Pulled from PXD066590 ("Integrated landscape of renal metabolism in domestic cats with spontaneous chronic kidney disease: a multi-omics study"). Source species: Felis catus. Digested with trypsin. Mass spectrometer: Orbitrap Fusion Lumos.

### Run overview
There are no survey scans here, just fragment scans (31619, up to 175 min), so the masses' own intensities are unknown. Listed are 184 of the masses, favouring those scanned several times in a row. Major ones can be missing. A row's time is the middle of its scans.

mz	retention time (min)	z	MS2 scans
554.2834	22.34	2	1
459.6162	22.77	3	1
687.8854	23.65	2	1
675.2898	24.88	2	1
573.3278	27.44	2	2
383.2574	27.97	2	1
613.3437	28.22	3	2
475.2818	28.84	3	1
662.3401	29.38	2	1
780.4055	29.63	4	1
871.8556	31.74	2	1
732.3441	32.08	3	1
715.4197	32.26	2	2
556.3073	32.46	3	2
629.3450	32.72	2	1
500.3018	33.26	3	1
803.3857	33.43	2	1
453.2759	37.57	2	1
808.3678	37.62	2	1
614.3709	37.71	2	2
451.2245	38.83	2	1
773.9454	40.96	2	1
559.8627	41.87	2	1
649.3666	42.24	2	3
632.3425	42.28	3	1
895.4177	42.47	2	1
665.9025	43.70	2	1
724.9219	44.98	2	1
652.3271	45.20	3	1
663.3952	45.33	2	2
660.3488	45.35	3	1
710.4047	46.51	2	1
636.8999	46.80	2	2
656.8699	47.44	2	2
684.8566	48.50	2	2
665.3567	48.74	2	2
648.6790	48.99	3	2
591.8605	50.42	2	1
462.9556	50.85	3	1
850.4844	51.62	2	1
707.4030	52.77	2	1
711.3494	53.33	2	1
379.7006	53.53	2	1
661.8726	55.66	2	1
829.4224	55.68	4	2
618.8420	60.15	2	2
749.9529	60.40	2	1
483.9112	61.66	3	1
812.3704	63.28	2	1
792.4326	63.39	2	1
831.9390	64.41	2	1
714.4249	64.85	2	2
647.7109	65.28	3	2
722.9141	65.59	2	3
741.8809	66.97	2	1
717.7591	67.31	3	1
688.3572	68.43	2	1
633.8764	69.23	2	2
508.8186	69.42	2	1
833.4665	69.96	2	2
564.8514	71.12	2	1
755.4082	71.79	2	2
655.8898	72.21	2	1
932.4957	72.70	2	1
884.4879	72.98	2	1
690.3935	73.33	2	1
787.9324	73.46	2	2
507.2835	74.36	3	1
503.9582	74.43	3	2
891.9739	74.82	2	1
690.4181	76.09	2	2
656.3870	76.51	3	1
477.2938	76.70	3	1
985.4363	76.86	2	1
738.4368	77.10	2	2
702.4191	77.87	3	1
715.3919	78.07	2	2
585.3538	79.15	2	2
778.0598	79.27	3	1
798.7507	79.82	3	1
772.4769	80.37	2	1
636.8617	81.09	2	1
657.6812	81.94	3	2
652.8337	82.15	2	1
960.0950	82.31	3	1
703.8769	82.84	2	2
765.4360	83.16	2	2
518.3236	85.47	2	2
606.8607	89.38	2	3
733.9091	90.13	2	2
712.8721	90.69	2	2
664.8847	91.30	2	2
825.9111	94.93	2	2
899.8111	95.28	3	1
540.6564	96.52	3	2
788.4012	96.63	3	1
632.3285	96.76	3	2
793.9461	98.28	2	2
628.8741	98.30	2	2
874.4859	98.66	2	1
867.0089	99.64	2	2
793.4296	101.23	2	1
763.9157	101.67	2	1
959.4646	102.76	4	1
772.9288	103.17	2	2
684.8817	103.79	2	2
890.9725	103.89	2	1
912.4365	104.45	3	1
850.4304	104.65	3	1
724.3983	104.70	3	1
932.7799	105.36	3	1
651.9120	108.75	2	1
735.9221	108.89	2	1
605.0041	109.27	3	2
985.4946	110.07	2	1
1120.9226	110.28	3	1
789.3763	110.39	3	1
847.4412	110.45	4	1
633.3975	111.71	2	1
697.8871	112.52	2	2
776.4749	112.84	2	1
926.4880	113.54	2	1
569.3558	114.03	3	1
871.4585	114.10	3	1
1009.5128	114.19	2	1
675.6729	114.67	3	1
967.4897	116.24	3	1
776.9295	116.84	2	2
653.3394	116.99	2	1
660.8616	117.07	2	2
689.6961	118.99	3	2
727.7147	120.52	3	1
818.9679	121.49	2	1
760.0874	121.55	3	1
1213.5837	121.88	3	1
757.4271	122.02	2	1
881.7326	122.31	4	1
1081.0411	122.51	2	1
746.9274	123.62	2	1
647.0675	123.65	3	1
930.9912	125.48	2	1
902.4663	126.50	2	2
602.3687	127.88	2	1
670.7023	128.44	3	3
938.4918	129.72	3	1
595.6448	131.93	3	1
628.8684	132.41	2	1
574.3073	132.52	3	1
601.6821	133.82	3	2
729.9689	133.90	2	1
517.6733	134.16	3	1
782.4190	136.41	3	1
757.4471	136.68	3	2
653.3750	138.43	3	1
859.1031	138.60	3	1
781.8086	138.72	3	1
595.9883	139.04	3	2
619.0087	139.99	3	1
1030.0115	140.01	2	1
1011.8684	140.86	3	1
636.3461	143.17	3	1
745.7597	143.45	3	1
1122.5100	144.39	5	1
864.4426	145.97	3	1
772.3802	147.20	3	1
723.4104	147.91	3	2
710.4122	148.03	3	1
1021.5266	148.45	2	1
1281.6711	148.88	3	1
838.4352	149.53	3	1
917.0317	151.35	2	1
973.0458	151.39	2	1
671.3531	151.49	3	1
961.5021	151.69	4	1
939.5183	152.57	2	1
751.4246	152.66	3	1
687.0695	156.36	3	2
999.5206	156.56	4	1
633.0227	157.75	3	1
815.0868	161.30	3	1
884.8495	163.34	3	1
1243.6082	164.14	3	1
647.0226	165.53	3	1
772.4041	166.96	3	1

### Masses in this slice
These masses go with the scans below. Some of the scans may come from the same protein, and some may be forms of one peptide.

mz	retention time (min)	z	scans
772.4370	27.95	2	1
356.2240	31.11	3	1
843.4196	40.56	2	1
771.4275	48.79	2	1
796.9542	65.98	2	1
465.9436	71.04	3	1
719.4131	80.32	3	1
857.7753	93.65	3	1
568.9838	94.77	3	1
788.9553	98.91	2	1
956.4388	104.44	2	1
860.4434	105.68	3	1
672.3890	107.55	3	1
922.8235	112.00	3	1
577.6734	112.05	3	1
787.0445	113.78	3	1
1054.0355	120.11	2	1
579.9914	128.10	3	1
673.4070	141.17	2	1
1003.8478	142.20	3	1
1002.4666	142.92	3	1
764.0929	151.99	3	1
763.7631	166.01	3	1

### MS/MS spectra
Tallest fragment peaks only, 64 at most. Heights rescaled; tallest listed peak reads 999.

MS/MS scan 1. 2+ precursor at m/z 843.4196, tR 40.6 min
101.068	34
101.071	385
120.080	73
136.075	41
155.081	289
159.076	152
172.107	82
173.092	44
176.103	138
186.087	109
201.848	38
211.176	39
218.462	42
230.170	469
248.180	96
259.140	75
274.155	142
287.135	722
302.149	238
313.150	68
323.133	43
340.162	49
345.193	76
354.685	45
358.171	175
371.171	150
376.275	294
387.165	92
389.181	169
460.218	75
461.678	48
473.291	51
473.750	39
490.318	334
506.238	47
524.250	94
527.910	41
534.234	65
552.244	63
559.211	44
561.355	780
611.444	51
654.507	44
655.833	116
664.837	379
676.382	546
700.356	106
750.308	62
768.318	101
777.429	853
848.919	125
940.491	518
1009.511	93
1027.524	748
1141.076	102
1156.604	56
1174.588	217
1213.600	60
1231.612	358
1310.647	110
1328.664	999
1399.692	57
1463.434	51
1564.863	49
Best hit: TGQAPGFSYTDANK[TMT6plex] 99%
Peaks accounted for:
mz,ion
101.071,imm. Q
120.080,imm. F
136.075,imm. Y
155.081,int PG
159.076,b2
186.087,int GQ
230.170,tag ion
259.140,a3
287.135,b3
302.149,int PGF
340.162,b4-H2O
358.171,b4
376.275,y1
389.181,int PGFS
473.291,y2-NH3
490.318,y2
552.244,int PGFSY
561.355,y3
655.833,y10-H2O 2+
664.837,y10 2+
676.382,y4
700.356,y11 2+
777.429,y5
940.491,y6
1009.511,y7-H2O
1027.524,y7
1174.588,y8
1213.600,y9-H2O
1231.612,y9
1310.647,y10-H2O
1328.664,y10
1399.692,y11

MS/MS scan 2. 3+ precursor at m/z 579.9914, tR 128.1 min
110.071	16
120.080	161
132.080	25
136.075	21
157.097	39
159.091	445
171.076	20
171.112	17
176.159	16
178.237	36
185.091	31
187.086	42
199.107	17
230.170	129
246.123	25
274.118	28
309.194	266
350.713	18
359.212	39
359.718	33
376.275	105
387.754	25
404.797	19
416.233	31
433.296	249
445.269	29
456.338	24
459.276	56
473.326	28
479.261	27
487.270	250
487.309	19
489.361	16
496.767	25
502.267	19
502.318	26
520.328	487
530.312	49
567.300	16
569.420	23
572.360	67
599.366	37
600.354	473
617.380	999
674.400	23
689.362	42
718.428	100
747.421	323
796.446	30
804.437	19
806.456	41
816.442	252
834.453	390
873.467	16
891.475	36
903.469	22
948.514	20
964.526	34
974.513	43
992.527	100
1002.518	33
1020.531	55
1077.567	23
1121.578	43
Best hit: [TMT6plex]-EGALFSWTPSGK[TMT6plex] 99%
Peaks accounted for:
mz,ion
120.080,imm. F
157.097,int PS-CO
159.091,imm. W
171.112,int TP-CO
185.091,int PS
199.107,int TP
230.170,tag ion
246.123,int SW-CO
274.118,int SW
309.194,y4 2+
350.713,y5-H2O 2+
359.212,b1
359.718,y5 2+
376.275,y1
416.233,b2
433.296,y2
459.276,a3
487.270,b3
502.318,y3-H2O
520.328,y3
572.360,a4
599.366,y4-H2O
600.354,b4
617.380,y4
718.428,y5
747.421,b5
806.456,a6
816.442,b6-H2O
834.453,b6
974.513,y7-NH3
1002.518,b7-H2O
1020.531,b7
1121.578,b8

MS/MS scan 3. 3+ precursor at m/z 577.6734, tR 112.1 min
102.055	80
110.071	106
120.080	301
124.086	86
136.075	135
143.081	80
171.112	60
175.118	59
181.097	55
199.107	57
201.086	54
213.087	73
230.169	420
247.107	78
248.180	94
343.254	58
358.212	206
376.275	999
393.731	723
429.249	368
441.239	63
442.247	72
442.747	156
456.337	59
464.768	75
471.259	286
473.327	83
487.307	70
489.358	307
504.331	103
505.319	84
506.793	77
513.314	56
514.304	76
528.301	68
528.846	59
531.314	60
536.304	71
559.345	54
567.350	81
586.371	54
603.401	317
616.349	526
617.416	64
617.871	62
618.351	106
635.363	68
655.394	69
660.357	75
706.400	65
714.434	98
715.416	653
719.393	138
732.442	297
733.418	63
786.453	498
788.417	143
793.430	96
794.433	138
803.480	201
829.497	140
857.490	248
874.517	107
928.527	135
Best hit: [TMT6plex]-ASIDVAAAAENIK[TMT6plex] 99%
Peaks accounted for:
mz,ion
102.055,imm. E
143.081,int AA
171.112,int VA
201.086,int AE
230.169,tag ion
358.212,y4-NH3 2+
376.275,y1
393.731,y5-NH3 2+
429.249,y6-NH3 2+
464.768,y7-NH3 2+
473.327,a3
489.358,y2
586.371,y3-NH3
603.401,y3
616.349,b4
714.434,y4-H2O
715.416,b5
732.442,y4
786.453,b6
803.480,y5
829.497,a7
857.490,b7
874.517,y6
928.527,b8

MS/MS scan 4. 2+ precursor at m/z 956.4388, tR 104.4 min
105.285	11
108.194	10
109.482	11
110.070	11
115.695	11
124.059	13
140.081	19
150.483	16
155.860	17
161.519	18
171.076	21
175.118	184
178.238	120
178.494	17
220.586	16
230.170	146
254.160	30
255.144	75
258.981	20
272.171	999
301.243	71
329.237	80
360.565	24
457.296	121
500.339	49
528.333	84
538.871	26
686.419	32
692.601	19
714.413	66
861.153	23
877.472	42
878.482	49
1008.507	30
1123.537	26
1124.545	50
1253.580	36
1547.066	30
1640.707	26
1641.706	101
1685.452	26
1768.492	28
Best hit: [TMT6plex]-VQAWYMDESADDPR 99%
Peaks accounted for:
mz,ion
175.118,y1
230.170,tag ion
254.160,y2-H2O
255.144,y2-NH3
272.171,y2
301.243,a1
329.237,b1
457.296,b2
500.339,a3
528.333,b3
686.419,a4
714.413,b4
877.472,b5
1008.507,b6
1123.537,b7
1640.707,b12

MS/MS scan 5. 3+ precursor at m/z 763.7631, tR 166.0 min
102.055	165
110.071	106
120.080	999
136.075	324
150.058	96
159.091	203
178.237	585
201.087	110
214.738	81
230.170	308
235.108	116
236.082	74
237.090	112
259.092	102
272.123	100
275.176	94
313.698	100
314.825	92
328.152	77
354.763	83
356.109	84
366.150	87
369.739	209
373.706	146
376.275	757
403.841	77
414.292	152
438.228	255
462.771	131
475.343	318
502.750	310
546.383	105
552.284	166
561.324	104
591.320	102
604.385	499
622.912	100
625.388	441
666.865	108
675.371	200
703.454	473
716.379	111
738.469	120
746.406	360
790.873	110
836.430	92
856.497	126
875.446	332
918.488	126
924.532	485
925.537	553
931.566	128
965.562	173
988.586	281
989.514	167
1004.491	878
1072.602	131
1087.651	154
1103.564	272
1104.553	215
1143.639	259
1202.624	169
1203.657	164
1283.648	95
Best hit: [TMT6plex]-MSINAEEVVVGDLVEVK[TMT6plex] 99%
Peaks accounted for:
mz,ion
102.055,imm. E
230.170,tag ion
272.123,int VGD
376.275,y1
475.343,y2
561.324,b3
604.385,y3
675.371,b4
703.454,y4
746.406,b5
875.446,b6
931.566,y6
988.586,y7
1004.491,b7
1087.651,y8
1103.564,b8
1202.624,b9

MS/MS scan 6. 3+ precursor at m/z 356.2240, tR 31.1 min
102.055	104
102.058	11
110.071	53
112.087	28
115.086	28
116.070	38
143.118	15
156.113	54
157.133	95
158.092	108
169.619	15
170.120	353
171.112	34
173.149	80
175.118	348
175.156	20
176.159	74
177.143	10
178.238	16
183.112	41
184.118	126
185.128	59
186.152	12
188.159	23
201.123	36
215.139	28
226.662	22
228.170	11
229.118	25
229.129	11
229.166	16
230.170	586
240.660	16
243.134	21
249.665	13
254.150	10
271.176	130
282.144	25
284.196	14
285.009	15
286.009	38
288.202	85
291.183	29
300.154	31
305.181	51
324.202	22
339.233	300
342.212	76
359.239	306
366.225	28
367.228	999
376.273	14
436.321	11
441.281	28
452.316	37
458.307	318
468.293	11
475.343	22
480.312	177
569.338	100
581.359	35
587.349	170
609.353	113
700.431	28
Best hit: [TMT6plex]-HLEVALR 99%
Peaks accounted for:
mz,ion
102.055,imm. E
110.071,imm. H
112.087,imm. R-NH3
143.118,int VA-CO
157.133,int AL-CO
158.092,y1-NH3
171.112,int VA
175.118,y1
184.118,b1 2+
185.128,int AL
201.123,int EV-CO
215.139,int LE-CO
229.118,int EV
230.170,tag ion
240.660,b2 2+
243.134,int LE
271.176,y2-NH3
282.144,int EVA-H2O
284.196,int VAL
288.202,y2
300.154,int EVA
305.181,b3 2+
339.233,a1
342.212,y3-NH3
359.239,y3
367.228,b1
441.281,y4-NH3
452.316,a2
458.307,y4
480.312,b2
569.338,y5-H2O
581.359,a3
587.349,y5
609.353,b3
700.431,y6

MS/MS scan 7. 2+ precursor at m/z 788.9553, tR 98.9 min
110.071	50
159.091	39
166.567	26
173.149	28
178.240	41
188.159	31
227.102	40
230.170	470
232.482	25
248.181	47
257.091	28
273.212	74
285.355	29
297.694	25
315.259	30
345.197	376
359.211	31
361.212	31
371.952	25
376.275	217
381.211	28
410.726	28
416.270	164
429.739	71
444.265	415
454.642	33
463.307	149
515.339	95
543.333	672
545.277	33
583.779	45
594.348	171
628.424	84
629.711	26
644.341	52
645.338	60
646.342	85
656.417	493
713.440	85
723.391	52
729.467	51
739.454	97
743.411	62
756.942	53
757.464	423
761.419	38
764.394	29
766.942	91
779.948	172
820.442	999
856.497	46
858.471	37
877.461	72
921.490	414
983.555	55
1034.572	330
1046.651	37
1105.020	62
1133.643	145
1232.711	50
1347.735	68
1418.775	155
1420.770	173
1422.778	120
Best hit: [TMT6plex]-DVVLTPEMSK[TMT6plex] 99%
Peaks accounted for:
mz,ion
227.102,int PE
230.170,tag ion
345.197,b1
376.275,y1
410.726,y5 2+
416.270,a2
444.265,b2
463.307,y2
515.339,a3
543.333,b3
594.348,y3
628.424,a4
656.417,b4
723.391,y4
729.467,a5
739.454,b5-H2O
757.464,b5
779.948,precursor-H2O 2+
820.442,y5
921.490,y6
983.555,b7
1034.572,y7
1133.643,y8
1232.711,y9

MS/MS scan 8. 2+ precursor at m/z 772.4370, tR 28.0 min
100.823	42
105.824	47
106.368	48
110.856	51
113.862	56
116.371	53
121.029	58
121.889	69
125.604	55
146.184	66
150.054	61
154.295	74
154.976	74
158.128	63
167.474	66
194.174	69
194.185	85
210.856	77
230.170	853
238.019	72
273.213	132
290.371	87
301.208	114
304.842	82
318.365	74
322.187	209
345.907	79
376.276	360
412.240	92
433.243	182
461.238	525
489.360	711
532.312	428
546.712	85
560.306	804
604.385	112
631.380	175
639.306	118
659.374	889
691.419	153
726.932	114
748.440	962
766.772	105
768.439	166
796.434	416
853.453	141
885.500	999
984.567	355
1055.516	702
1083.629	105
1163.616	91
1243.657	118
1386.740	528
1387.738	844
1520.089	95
Best hit: [TMT6plex]-AC[Carbamidomethyl]VVHGSDLK[TMT6plex] 99%
Peaks accounted for:
mz,ion
230.170,tag ion
273.213,a1
301.208,b1
376.276,y1
433.243,a2
461.238,b2
489.360,y2
532.312,a3
560.306,b3
604.385,y3
631.380,a4
659.374,b4
691.419,y4
748.440,y5
768.439,a5
796.434,b5
853.453,b6
885.500,y6
984.567,y7
1055.516,b8
1083.629,y8
1243.657,y9

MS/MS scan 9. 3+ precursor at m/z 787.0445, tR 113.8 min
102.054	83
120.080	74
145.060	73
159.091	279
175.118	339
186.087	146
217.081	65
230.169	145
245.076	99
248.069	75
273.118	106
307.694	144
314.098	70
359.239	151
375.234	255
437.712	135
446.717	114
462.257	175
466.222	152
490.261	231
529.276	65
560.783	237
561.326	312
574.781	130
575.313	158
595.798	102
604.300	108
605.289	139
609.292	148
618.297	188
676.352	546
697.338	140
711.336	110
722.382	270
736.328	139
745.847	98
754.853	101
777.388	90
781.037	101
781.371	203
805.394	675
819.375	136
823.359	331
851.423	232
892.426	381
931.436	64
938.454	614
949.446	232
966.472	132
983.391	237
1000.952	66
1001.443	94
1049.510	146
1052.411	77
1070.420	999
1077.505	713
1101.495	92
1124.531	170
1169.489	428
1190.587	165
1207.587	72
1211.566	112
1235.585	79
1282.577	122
Best hit: [TMT6plex]-IRDESASC[Carbamidomethyl]SWSEFSEALR 99%
Peaks accounted for:
mz,ion
102.054,imm. E
120.080,imm. F
159.091,imm. W
175.118,y1
230.169,tag ion
307.694,b3 2+
359.239,y3
574.781,b8 2+
575.313,y5
609.292,b9-H2O 2+
618.297,b9 2+
711.336,b10 2+
722.382,y6
745.847,b11-H2O 2+
754.853,b11 2+
781.037,precursor-H2O 3+
781.371,precursor-NH3 3+
819.375,b12 2+
851.423,y7
938.454,y8
1000.952,b15 2+
1124.531,y9
1207.587,a9
1211.566,y10
1235.585,b9

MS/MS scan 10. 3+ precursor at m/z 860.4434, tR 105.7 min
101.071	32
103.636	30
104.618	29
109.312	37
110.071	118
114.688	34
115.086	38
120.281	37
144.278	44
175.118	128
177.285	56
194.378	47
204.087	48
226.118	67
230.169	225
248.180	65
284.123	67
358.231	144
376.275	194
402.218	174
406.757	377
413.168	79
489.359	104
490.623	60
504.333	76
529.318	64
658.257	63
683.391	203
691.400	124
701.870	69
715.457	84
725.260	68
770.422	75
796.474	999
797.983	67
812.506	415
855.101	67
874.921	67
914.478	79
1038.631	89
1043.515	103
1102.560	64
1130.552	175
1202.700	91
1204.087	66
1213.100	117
Best hit: [TMT6plex]-GDPLASGSESPGEEPQPPELK[TMT6plex] 99%
Peaks accounted for:
mz,ion
101.071,imm. Q
230.169,tag ion
284.123,int PGE
358.231,y4 2+
376.275,y1
402.218,b2
406.757,y5 2+
413.168,int PGEE
489.359,y2
683.391,b5
715.457,y4
770.422,b6
812.506,y5
914.478,b8
1043.515,b9
1102.560,a10
1130.552,b10

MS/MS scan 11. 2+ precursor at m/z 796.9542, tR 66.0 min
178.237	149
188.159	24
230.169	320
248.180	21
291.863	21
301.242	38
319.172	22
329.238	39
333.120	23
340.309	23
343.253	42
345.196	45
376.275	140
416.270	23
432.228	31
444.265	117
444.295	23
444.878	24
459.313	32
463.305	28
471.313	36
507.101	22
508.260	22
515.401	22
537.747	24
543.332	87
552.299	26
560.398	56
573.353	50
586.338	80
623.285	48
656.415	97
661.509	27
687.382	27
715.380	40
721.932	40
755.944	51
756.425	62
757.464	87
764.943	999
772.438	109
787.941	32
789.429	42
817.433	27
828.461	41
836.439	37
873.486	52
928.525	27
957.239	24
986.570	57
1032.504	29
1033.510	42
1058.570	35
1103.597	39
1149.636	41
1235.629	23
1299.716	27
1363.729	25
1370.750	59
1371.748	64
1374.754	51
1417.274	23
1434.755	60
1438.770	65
Relative to scan 7, the neutral mass is about 16.00 Da heavier. Recurring here: scan 7's b1, b2, b3, b4, b5, y1 and y2. Moved by the same mass: scan 7's y5 to 836.439, y8 to 1149.636.
Best hit: [TMT6plex]-DVVLTPEM[Oxidation]SK[TMT6plex] 99%
Peaks accounted for:
mz,ion
230.169,tag ion
345.196,b1
376.275,y1
416.270,a2
444.265,b2
463.305,y2
543.332,b3
656.415,b4
757.464,b5
772.438,y5-CH4SO
787.941,precursor-H2O 2+
836.439,y5
873.486,y6-CH4SO
986.570,y7-CH4SO
1149.636,y8

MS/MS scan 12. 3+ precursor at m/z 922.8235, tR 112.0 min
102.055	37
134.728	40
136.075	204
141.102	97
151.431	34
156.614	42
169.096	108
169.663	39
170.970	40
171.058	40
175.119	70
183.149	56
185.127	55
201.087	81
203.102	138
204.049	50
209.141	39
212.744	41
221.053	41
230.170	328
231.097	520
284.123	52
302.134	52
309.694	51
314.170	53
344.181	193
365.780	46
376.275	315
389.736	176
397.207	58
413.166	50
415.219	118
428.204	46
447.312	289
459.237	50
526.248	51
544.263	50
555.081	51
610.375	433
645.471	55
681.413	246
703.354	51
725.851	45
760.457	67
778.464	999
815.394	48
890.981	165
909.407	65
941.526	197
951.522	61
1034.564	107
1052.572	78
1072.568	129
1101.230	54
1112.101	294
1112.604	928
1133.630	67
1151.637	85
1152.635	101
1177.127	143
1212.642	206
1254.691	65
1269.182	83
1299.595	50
Best hit: TELAEPIAVRPTSETVMYPAYAK[TMT6plex] 99%
Peaks accounted for:
mz,ion
102.055,imm. E
136.075,imm. Y
141.102,int PA-CO
169.096,int PA
185.127,int LA
201.087,int AE
203.102,a2
230.170,tag ion
231.097,b2
314.170,int ELA
344.181,b3
376.275,y1
389.736,y5 2+
397.207,b4-H2O
415.219,b4
447.312,y2
526.248,b5-H2O
544.263,b5
610.375,y3
681.413,y4
778.464,y5
941.526,y6
1072.568,y7
1112.101,y18 2+

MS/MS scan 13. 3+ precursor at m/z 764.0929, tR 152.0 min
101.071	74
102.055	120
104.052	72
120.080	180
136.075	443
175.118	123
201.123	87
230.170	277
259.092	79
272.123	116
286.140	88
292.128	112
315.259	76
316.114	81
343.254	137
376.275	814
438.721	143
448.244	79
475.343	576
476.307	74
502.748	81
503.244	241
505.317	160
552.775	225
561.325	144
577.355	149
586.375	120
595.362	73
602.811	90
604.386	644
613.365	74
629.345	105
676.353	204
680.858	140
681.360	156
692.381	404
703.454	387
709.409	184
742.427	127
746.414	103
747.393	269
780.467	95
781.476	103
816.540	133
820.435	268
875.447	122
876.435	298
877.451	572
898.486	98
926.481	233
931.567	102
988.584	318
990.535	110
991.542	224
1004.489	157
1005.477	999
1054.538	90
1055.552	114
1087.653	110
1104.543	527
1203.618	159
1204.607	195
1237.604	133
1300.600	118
Compared with scan 5, the neutral mass is about 0.99 Da heavier. The peaks in common include that scan's b3, y1, y2, y3, y4, y6, y7 and y8. Moved by the same mass: scan 5's b4 to 676.353, b5 to 747.393, b6 to 876.435, b7 to 1005.477, b8 to 1104.543.
Best hit: [TMT6plex]-MSIN[Deamidated]AEEVVVGDLVEVK[TMT6plex] 99%
Peaks accounted for:
mz,ion
102.055,imm. E
104.052,imm. M
201.123,int SI
230.170,tag ion
259.092,int EE
272.123,int VGD
286.140,int GDL
316.114,int N[Deamidated]AE
376.275,y1
448.244,b2
475.343,y2
561.325,b3
586.375,y3-H2O
604.386,y3
676.353,b4
703.454,y4
747.393,b5
816.540,y5
876.435,b6
931.567,y6
988.584,y7
1005.477,b7
1087.653,y8
1104.543,b8
1203.618,b9

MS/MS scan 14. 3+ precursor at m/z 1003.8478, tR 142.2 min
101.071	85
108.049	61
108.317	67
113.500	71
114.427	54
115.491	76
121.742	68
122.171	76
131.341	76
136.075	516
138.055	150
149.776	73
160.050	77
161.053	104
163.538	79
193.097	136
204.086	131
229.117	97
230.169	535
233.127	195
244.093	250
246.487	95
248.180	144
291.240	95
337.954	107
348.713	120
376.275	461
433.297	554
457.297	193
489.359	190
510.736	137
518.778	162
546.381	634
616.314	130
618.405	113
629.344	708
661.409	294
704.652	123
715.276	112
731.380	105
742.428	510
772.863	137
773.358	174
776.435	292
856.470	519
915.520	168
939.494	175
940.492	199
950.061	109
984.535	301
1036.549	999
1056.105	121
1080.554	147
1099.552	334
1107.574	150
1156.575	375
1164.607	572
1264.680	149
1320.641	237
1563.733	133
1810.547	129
Best hit: [TMT6plex]-NIGDINQDGYQDIAVGAPYDDLGK[TMT6plex] 99%
Peaks accounted for:
mz,ion
101.071,imm. Q
136.075,imm. Y
229.117,int DI
230.169,tag ion
244.093,int QD
376.275,y1
433.297,y2
457.297,b2
518.778,y7 2+
546.381,y3
629.344,b4
661.409,y4
742.428,b5
776.435,y5
856.470,b6
939.494,y6
940.492,y6 M+1
984.535,b7
1036.549,y7
1099.552,b8
1156.575,b9
1164.607,y9

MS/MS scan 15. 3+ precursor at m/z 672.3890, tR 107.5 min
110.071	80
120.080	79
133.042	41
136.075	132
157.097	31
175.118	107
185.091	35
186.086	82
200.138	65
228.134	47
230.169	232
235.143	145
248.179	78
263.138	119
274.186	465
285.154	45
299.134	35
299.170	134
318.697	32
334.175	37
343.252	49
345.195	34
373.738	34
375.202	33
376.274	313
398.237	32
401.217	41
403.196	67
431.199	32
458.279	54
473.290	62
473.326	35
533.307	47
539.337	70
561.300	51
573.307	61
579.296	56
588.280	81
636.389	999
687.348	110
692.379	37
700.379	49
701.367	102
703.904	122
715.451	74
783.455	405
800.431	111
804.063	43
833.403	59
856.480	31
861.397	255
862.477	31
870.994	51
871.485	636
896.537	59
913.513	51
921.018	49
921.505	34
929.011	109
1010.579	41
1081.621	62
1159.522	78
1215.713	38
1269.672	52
Best hit: [TMT6plex]-DNEVLLQIDK[TMT6plex]DVR 99%
Peaks accounted for:
mz,ion
175.118,y1
230.169,tag ion
274.186,y2
345.195,b1
373.738,y4 2+
588.280,b3
687.348,b4
800.431,b5
862.477,b11-H2O 2+
871.485,b11 2+
913.513,b6
921.018,b12 2+
1215.713,y8
1269.672,b9

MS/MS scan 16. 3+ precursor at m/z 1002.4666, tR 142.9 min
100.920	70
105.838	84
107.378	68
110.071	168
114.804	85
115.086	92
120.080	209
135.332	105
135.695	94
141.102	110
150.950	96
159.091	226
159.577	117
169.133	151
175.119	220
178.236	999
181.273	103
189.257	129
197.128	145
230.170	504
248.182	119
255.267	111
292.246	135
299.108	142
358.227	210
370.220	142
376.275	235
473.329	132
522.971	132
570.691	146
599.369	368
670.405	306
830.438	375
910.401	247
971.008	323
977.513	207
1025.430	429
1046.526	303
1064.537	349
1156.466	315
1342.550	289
Best hit: [TMT6plex]-QLQAC[Carbamidomethyl]FSISDSPVWMDSSTTAQC[Carbamidomethyl]R isolated at M+1 90%
Peaks accounted for:
mz,ion
120.080,imm. F
159.091,imm. W
169.133,int PV-CO
175.119,y1
197.128,int PV
230.170,tag ion
358.227,b1
599.369,b3
670.405,b4
830.438,b5
910.401,y8
977.513,b6
1025.430,y9
1046.526,b7-H2O
1064.537,b7
1156.466,y10
1342.550,y11

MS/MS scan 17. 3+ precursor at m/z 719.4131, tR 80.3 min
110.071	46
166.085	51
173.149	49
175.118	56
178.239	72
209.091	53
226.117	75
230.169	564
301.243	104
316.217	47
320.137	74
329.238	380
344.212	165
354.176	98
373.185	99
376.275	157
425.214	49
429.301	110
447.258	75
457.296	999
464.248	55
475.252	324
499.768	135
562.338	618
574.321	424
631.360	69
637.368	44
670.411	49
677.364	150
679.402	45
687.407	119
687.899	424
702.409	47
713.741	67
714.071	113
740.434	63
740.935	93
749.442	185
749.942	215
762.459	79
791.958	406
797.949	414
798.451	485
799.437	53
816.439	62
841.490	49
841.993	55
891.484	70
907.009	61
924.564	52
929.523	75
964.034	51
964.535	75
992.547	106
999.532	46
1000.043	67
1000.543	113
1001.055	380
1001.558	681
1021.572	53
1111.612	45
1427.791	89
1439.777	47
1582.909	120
Best hit: [TMT6plex]-NMVPQQALVVREGEK[TMT6plex] 99%
Peaks accounted for:
mz,ion
230.169,tag ion
316.217,a1
344.212,b1
354.176,int PQQ
376.275,y1
425.214,int PQQA
447.258,a2
475.252,b2
562.338,y3
574.321,b3
637.368,int PQQALV
679.402,y10 2+
713.741,precursor-NH3 3+
714.071,precursor-NH3 3+ M+1
791.958,y12 2+
797.949,b12 2+
798.451,b12 2+ M+1
799.437,b5
841.490,y13 2+
841.993,y13 2+ M+1
907.009,y14 2+
929.523,y6-NH3
1111.612,b8
1582.909,y12

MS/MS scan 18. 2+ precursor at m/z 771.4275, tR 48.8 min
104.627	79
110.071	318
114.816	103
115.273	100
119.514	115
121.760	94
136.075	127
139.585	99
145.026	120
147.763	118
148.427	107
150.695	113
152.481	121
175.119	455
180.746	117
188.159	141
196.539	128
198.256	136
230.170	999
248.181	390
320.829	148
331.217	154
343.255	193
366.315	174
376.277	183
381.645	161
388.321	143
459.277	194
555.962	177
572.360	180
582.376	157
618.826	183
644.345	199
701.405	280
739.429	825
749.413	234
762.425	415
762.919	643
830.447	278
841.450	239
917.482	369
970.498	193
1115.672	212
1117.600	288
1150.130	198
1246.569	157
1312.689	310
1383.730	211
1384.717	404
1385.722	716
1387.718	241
Best hit: [TMT6plex]-TQLEESISHIR 99%
Peaks accounted for:
mz,ion
110.071,imm. H
175.119,y1
230.170,tag ion
331.217,b1
459.277,b2
572.360,b3
618.826,b9-H2O 2+
701.405,b4
762.425,precursor-H2O 2+
762.919,precursor-NH3 2+
830.447,b5
841.450,y7
917.482,b6
970.498,y8
1117.600,b8

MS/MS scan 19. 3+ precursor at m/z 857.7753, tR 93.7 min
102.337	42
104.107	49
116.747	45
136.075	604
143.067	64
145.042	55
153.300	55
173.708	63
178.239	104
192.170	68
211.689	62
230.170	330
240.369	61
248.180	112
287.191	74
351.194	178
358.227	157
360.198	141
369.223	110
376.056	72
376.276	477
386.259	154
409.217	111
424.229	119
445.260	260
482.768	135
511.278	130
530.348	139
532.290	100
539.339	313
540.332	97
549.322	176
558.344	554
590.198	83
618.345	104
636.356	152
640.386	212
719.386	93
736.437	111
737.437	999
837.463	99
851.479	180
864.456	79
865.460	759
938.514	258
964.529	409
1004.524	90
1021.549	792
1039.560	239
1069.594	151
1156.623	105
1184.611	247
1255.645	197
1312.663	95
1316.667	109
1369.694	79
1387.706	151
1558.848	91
Best hit: [TMT6plex]-GVYSTQVGYAGGYTSNPTYK[TMT6plex] 99%
Peaks accounted for:
mz,ion
136.075,imm. Y
230.170,tag ion
287.191,b1
369.223,y4 2+
376.276,y1
386.259,b2
511.278,y7-H2O 2+
539.339,y2
549.322,b3
618.345,b4-H2O
636.356,b4
640.386,y3
719.386,b5-H2O
737.437,y4
837.463,a6
851.479,y5
865.460,b6
938.514,y6
964.529,b7
1004.524,b8-NH3
1021.549,b8
1039.560,y7
1156.623,a9
1184.611,b9
1255.645,b10
1312.663,b11
1316.667,y10
1369.694,b12
1387.706,y11

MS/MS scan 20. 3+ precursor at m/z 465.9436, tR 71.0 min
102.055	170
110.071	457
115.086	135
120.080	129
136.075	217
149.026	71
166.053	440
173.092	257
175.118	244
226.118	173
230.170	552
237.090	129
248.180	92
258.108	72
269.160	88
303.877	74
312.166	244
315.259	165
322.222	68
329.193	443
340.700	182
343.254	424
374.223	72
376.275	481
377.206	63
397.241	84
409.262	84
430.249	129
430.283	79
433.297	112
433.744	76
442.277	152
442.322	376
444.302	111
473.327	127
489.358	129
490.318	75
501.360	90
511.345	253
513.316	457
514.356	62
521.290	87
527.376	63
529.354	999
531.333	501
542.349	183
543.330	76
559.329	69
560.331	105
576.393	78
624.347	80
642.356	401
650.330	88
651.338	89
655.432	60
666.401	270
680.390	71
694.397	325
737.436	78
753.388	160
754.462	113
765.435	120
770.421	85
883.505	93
Best hit: [TMT6plex]-IVSPQEALPGR 99%
Peaks accounted for:
mz,ion
102.055,imm. E
175.118,y1
226.118,int PQ
230.170,tag ion
258.108,int QE
312.166,y3-NH3
315.259,a1
329.193,y3
343.254,b1
442.277,y4
442.322,b2
501.360,a3
511.345,b3-H2O
513.316,y5
529.354,b3
624.347,y6-H2O
642.356,y6
737.436,b5-NH3
753.388,y7-NH3
754.462,b5
770.421,y7
883.505,b6

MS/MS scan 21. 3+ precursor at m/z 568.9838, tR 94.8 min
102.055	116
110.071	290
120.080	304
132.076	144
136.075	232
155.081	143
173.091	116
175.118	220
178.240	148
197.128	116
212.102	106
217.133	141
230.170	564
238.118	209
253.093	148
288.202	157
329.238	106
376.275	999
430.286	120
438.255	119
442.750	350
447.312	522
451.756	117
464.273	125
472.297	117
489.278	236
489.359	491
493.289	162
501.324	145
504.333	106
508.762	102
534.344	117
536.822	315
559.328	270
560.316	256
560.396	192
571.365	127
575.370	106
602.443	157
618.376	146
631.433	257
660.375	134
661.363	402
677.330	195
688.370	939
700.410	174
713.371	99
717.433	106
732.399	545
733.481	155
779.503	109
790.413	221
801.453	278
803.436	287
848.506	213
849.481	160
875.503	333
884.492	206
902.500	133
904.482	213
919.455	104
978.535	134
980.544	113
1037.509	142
Best hit: [TMT6plex]-VTEELTAATAQVSR 99%
Peaks accounted for:
mz,ion
102.055,imm. E
175.118,y1
230.170,tag ion
329.238,b1
430.286,b2
489.278,y4
559.328,b3
560.316,y5
660.375,a4
661.363,y6
688.370,b4
732.399,y7
801.453,b5
803.436,y8
884.492,b6-H2O
902.500,b6
904.482,y9

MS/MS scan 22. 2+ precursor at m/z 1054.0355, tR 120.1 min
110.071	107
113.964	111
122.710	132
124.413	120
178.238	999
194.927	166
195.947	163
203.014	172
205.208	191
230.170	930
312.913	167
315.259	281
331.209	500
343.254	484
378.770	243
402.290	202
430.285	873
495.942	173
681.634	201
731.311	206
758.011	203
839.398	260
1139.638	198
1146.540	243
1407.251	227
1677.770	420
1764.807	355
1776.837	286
Best hit: [TMT6plex]-LSPPYSSPQEFAQDVGR 70%
Peaks accounted for:
mz,ion
230.170,tag ion
315.259,a1
331.209,y3
343.254,b1
402.290,a2
430.285,b2
839.398,y15 2+
1146.540,y10
1677.770,y15
1764.807,y16
1776.837,b14

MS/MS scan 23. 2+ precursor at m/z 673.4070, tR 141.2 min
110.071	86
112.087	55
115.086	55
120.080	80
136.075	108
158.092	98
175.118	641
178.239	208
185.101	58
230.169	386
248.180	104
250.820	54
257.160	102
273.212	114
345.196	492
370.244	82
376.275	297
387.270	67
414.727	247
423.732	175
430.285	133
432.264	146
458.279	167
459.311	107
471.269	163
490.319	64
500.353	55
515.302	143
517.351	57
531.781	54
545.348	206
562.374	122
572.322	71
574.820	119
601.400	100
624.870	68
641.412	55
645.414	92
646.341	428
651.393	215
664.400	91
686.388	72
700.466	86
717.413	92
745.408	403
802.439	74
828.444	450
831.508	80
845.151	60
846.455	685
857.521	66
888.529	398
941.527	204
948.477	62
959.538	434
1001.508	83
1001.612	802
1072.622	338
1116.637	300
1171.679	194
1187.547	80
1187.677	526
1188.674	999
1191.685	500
Best hit: [TMT6plex]-DLGMVTILVR 99%
Peaks accounted for:
mz,ion
112.087,imm. R-NH3
158.092,y1-NH3
175.118,y1
230.169,tag ion
257.160,y2-NH3
345.196,b1
370.244,y3-NH3
387.270,y3
430.285,a2
458.279,b2
500.353,y4
515.302,b3
601.400,y5
646.341,b4
664.400,precursor-H2O 2+
700.466,y6
717.413,a5
745.408,b5
828.444,b6-H2O
831.508,y7
846.455,b6
888.529,y8
941.527,b7-H2O
959.538,b7
1001.612,y9
1072.622,b8

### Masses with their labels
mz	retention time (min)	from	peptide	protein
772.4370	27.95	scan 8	[TMT6plex]-AC[Carbamidomethyl]VVHGSDLK[TMT6plex]	ATP1A1
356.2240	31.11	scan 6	[TMT6plex]-HLEVALR	MSRA
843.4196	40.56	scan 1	TGQAPGFSYTDANK[TMT6plex]	CYCS
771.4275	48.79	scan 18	[TMT6plex]-TQLEESISHIR	APOO
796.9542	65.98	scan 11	[TMT6plex]-DVVLTPEM[Oxidation]SK[TMT6plex]	EPHX2
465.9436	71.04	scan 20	[TMT6plex]-IVSPQEALPGR	MSRA
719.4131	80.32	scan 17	[TMT6plex]-NMVPQQALVVREGEK[TMT6plex]	a variant or close relative of ATP1A1
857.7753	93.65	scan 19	[TMT6plex]-GVYSTQVGYAGGYTSNPTYK[TMT6plex]	MSRA
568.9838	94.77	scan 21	[TMT6plex]-VTEELTAATAQVSR	FKBP15
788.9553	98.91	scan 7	[TMT6plex]-DVVLTPEMSK[TMT6plex]	EPHX2
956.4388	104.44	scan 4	[TMT6plex]-VQAWYMDESADDPR	ADI1
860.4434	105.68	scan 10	[TMT6plex]-GDPLASGSESPGEEPQPPELK[TMT6plex]	FKBP15
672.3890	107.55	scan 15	[TMT6plex]-DNEVLLQIDK[TMT6plex]DVR	TBC1D13
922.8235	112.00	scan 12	TELAEPIAVRPTSETVMYPAYAK[TMT6plex]	EPRS1
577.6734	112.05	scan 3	[TMT6plex]-ASIDVAAAAENIK[TMT6plex]	ITGA6
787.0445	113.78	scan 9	[TMT6plex]-IRDESASC[Carbamidomethyl]SWSEFSEALR	XYLB
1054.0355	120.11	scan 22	[TMT6plex]-LSPPYSSPQEFAQDVGR (uncertain)	TRIM28, if the peptide is right
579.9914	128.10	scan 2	[TMT6plex]-EGALFSWTPSGK[TMT6plex]	IgA constant region (A0A291NGR8)
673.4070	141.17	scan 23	[TMT6plex]-DLGMVTILVR	EPHX2
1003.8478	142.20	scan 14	[TMT6plex]-NIGDINQDGYQDIAVGAPYDDLGK[TMT6plex]	ITGA6
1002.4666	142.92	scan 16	[TMT6plex]-QLQAC[Carbamidomethyl]FSISDSPVWMDSSTTAQC[Carbamidomethyl]R isolated at M+1	XYLB
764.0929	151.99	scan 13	[TMT6plex]-MSIN[Deamidated]AEEVVVGDLVEVK[TMT6plex]	ATP1A1
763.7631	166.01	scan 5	[TMT6plex]-MSINAEEVVVGDLVEVK[TMT6plex]	ATP1A1

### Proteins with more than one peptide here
- Scans 3 and 14: 2 peptides of Integrin subunit alpha 6 (ITGA6, A0ABI7ZUC6). These scans cover residues 422-445 and 1016-1028 of its 1130 residues.
- Scans 5, 8, 13 and 17: 3 peptides of Sodium/potassium-transporting ATPase subunit alpha (ATP1A1, A0ABI8A2Q4) or of its close relatives.
- Scans 6, 19 and 20: 3 peptides of peptide-methionine (S)-S-oxide reductase (MSRA, A0ABI7ZFZ3). These scans cover residues 28-38, 85-104 and 166-172 of its 246 residues.
- Scans 7, 11 and 23: 2 peptides of AB hydrolase-1 domain-containing protein (EPHX2, A0ABI7ZL20). These scans cover residues 194-203 and 495-504 of its 554 residues.
- Scans 9 and 16: 2 peptides of Xylulose kinase (XYLB, A0ABI7WP69). These scans cover residues 124-147 and 346-363 of its 553 residues.
- Scans 10 and 21: 2 peptides of peptidylprolyl isomerase (FKBP15, A0ABI7XIA3). These scans cover residues 757-770 and 1197-1217 of its 1320 residues.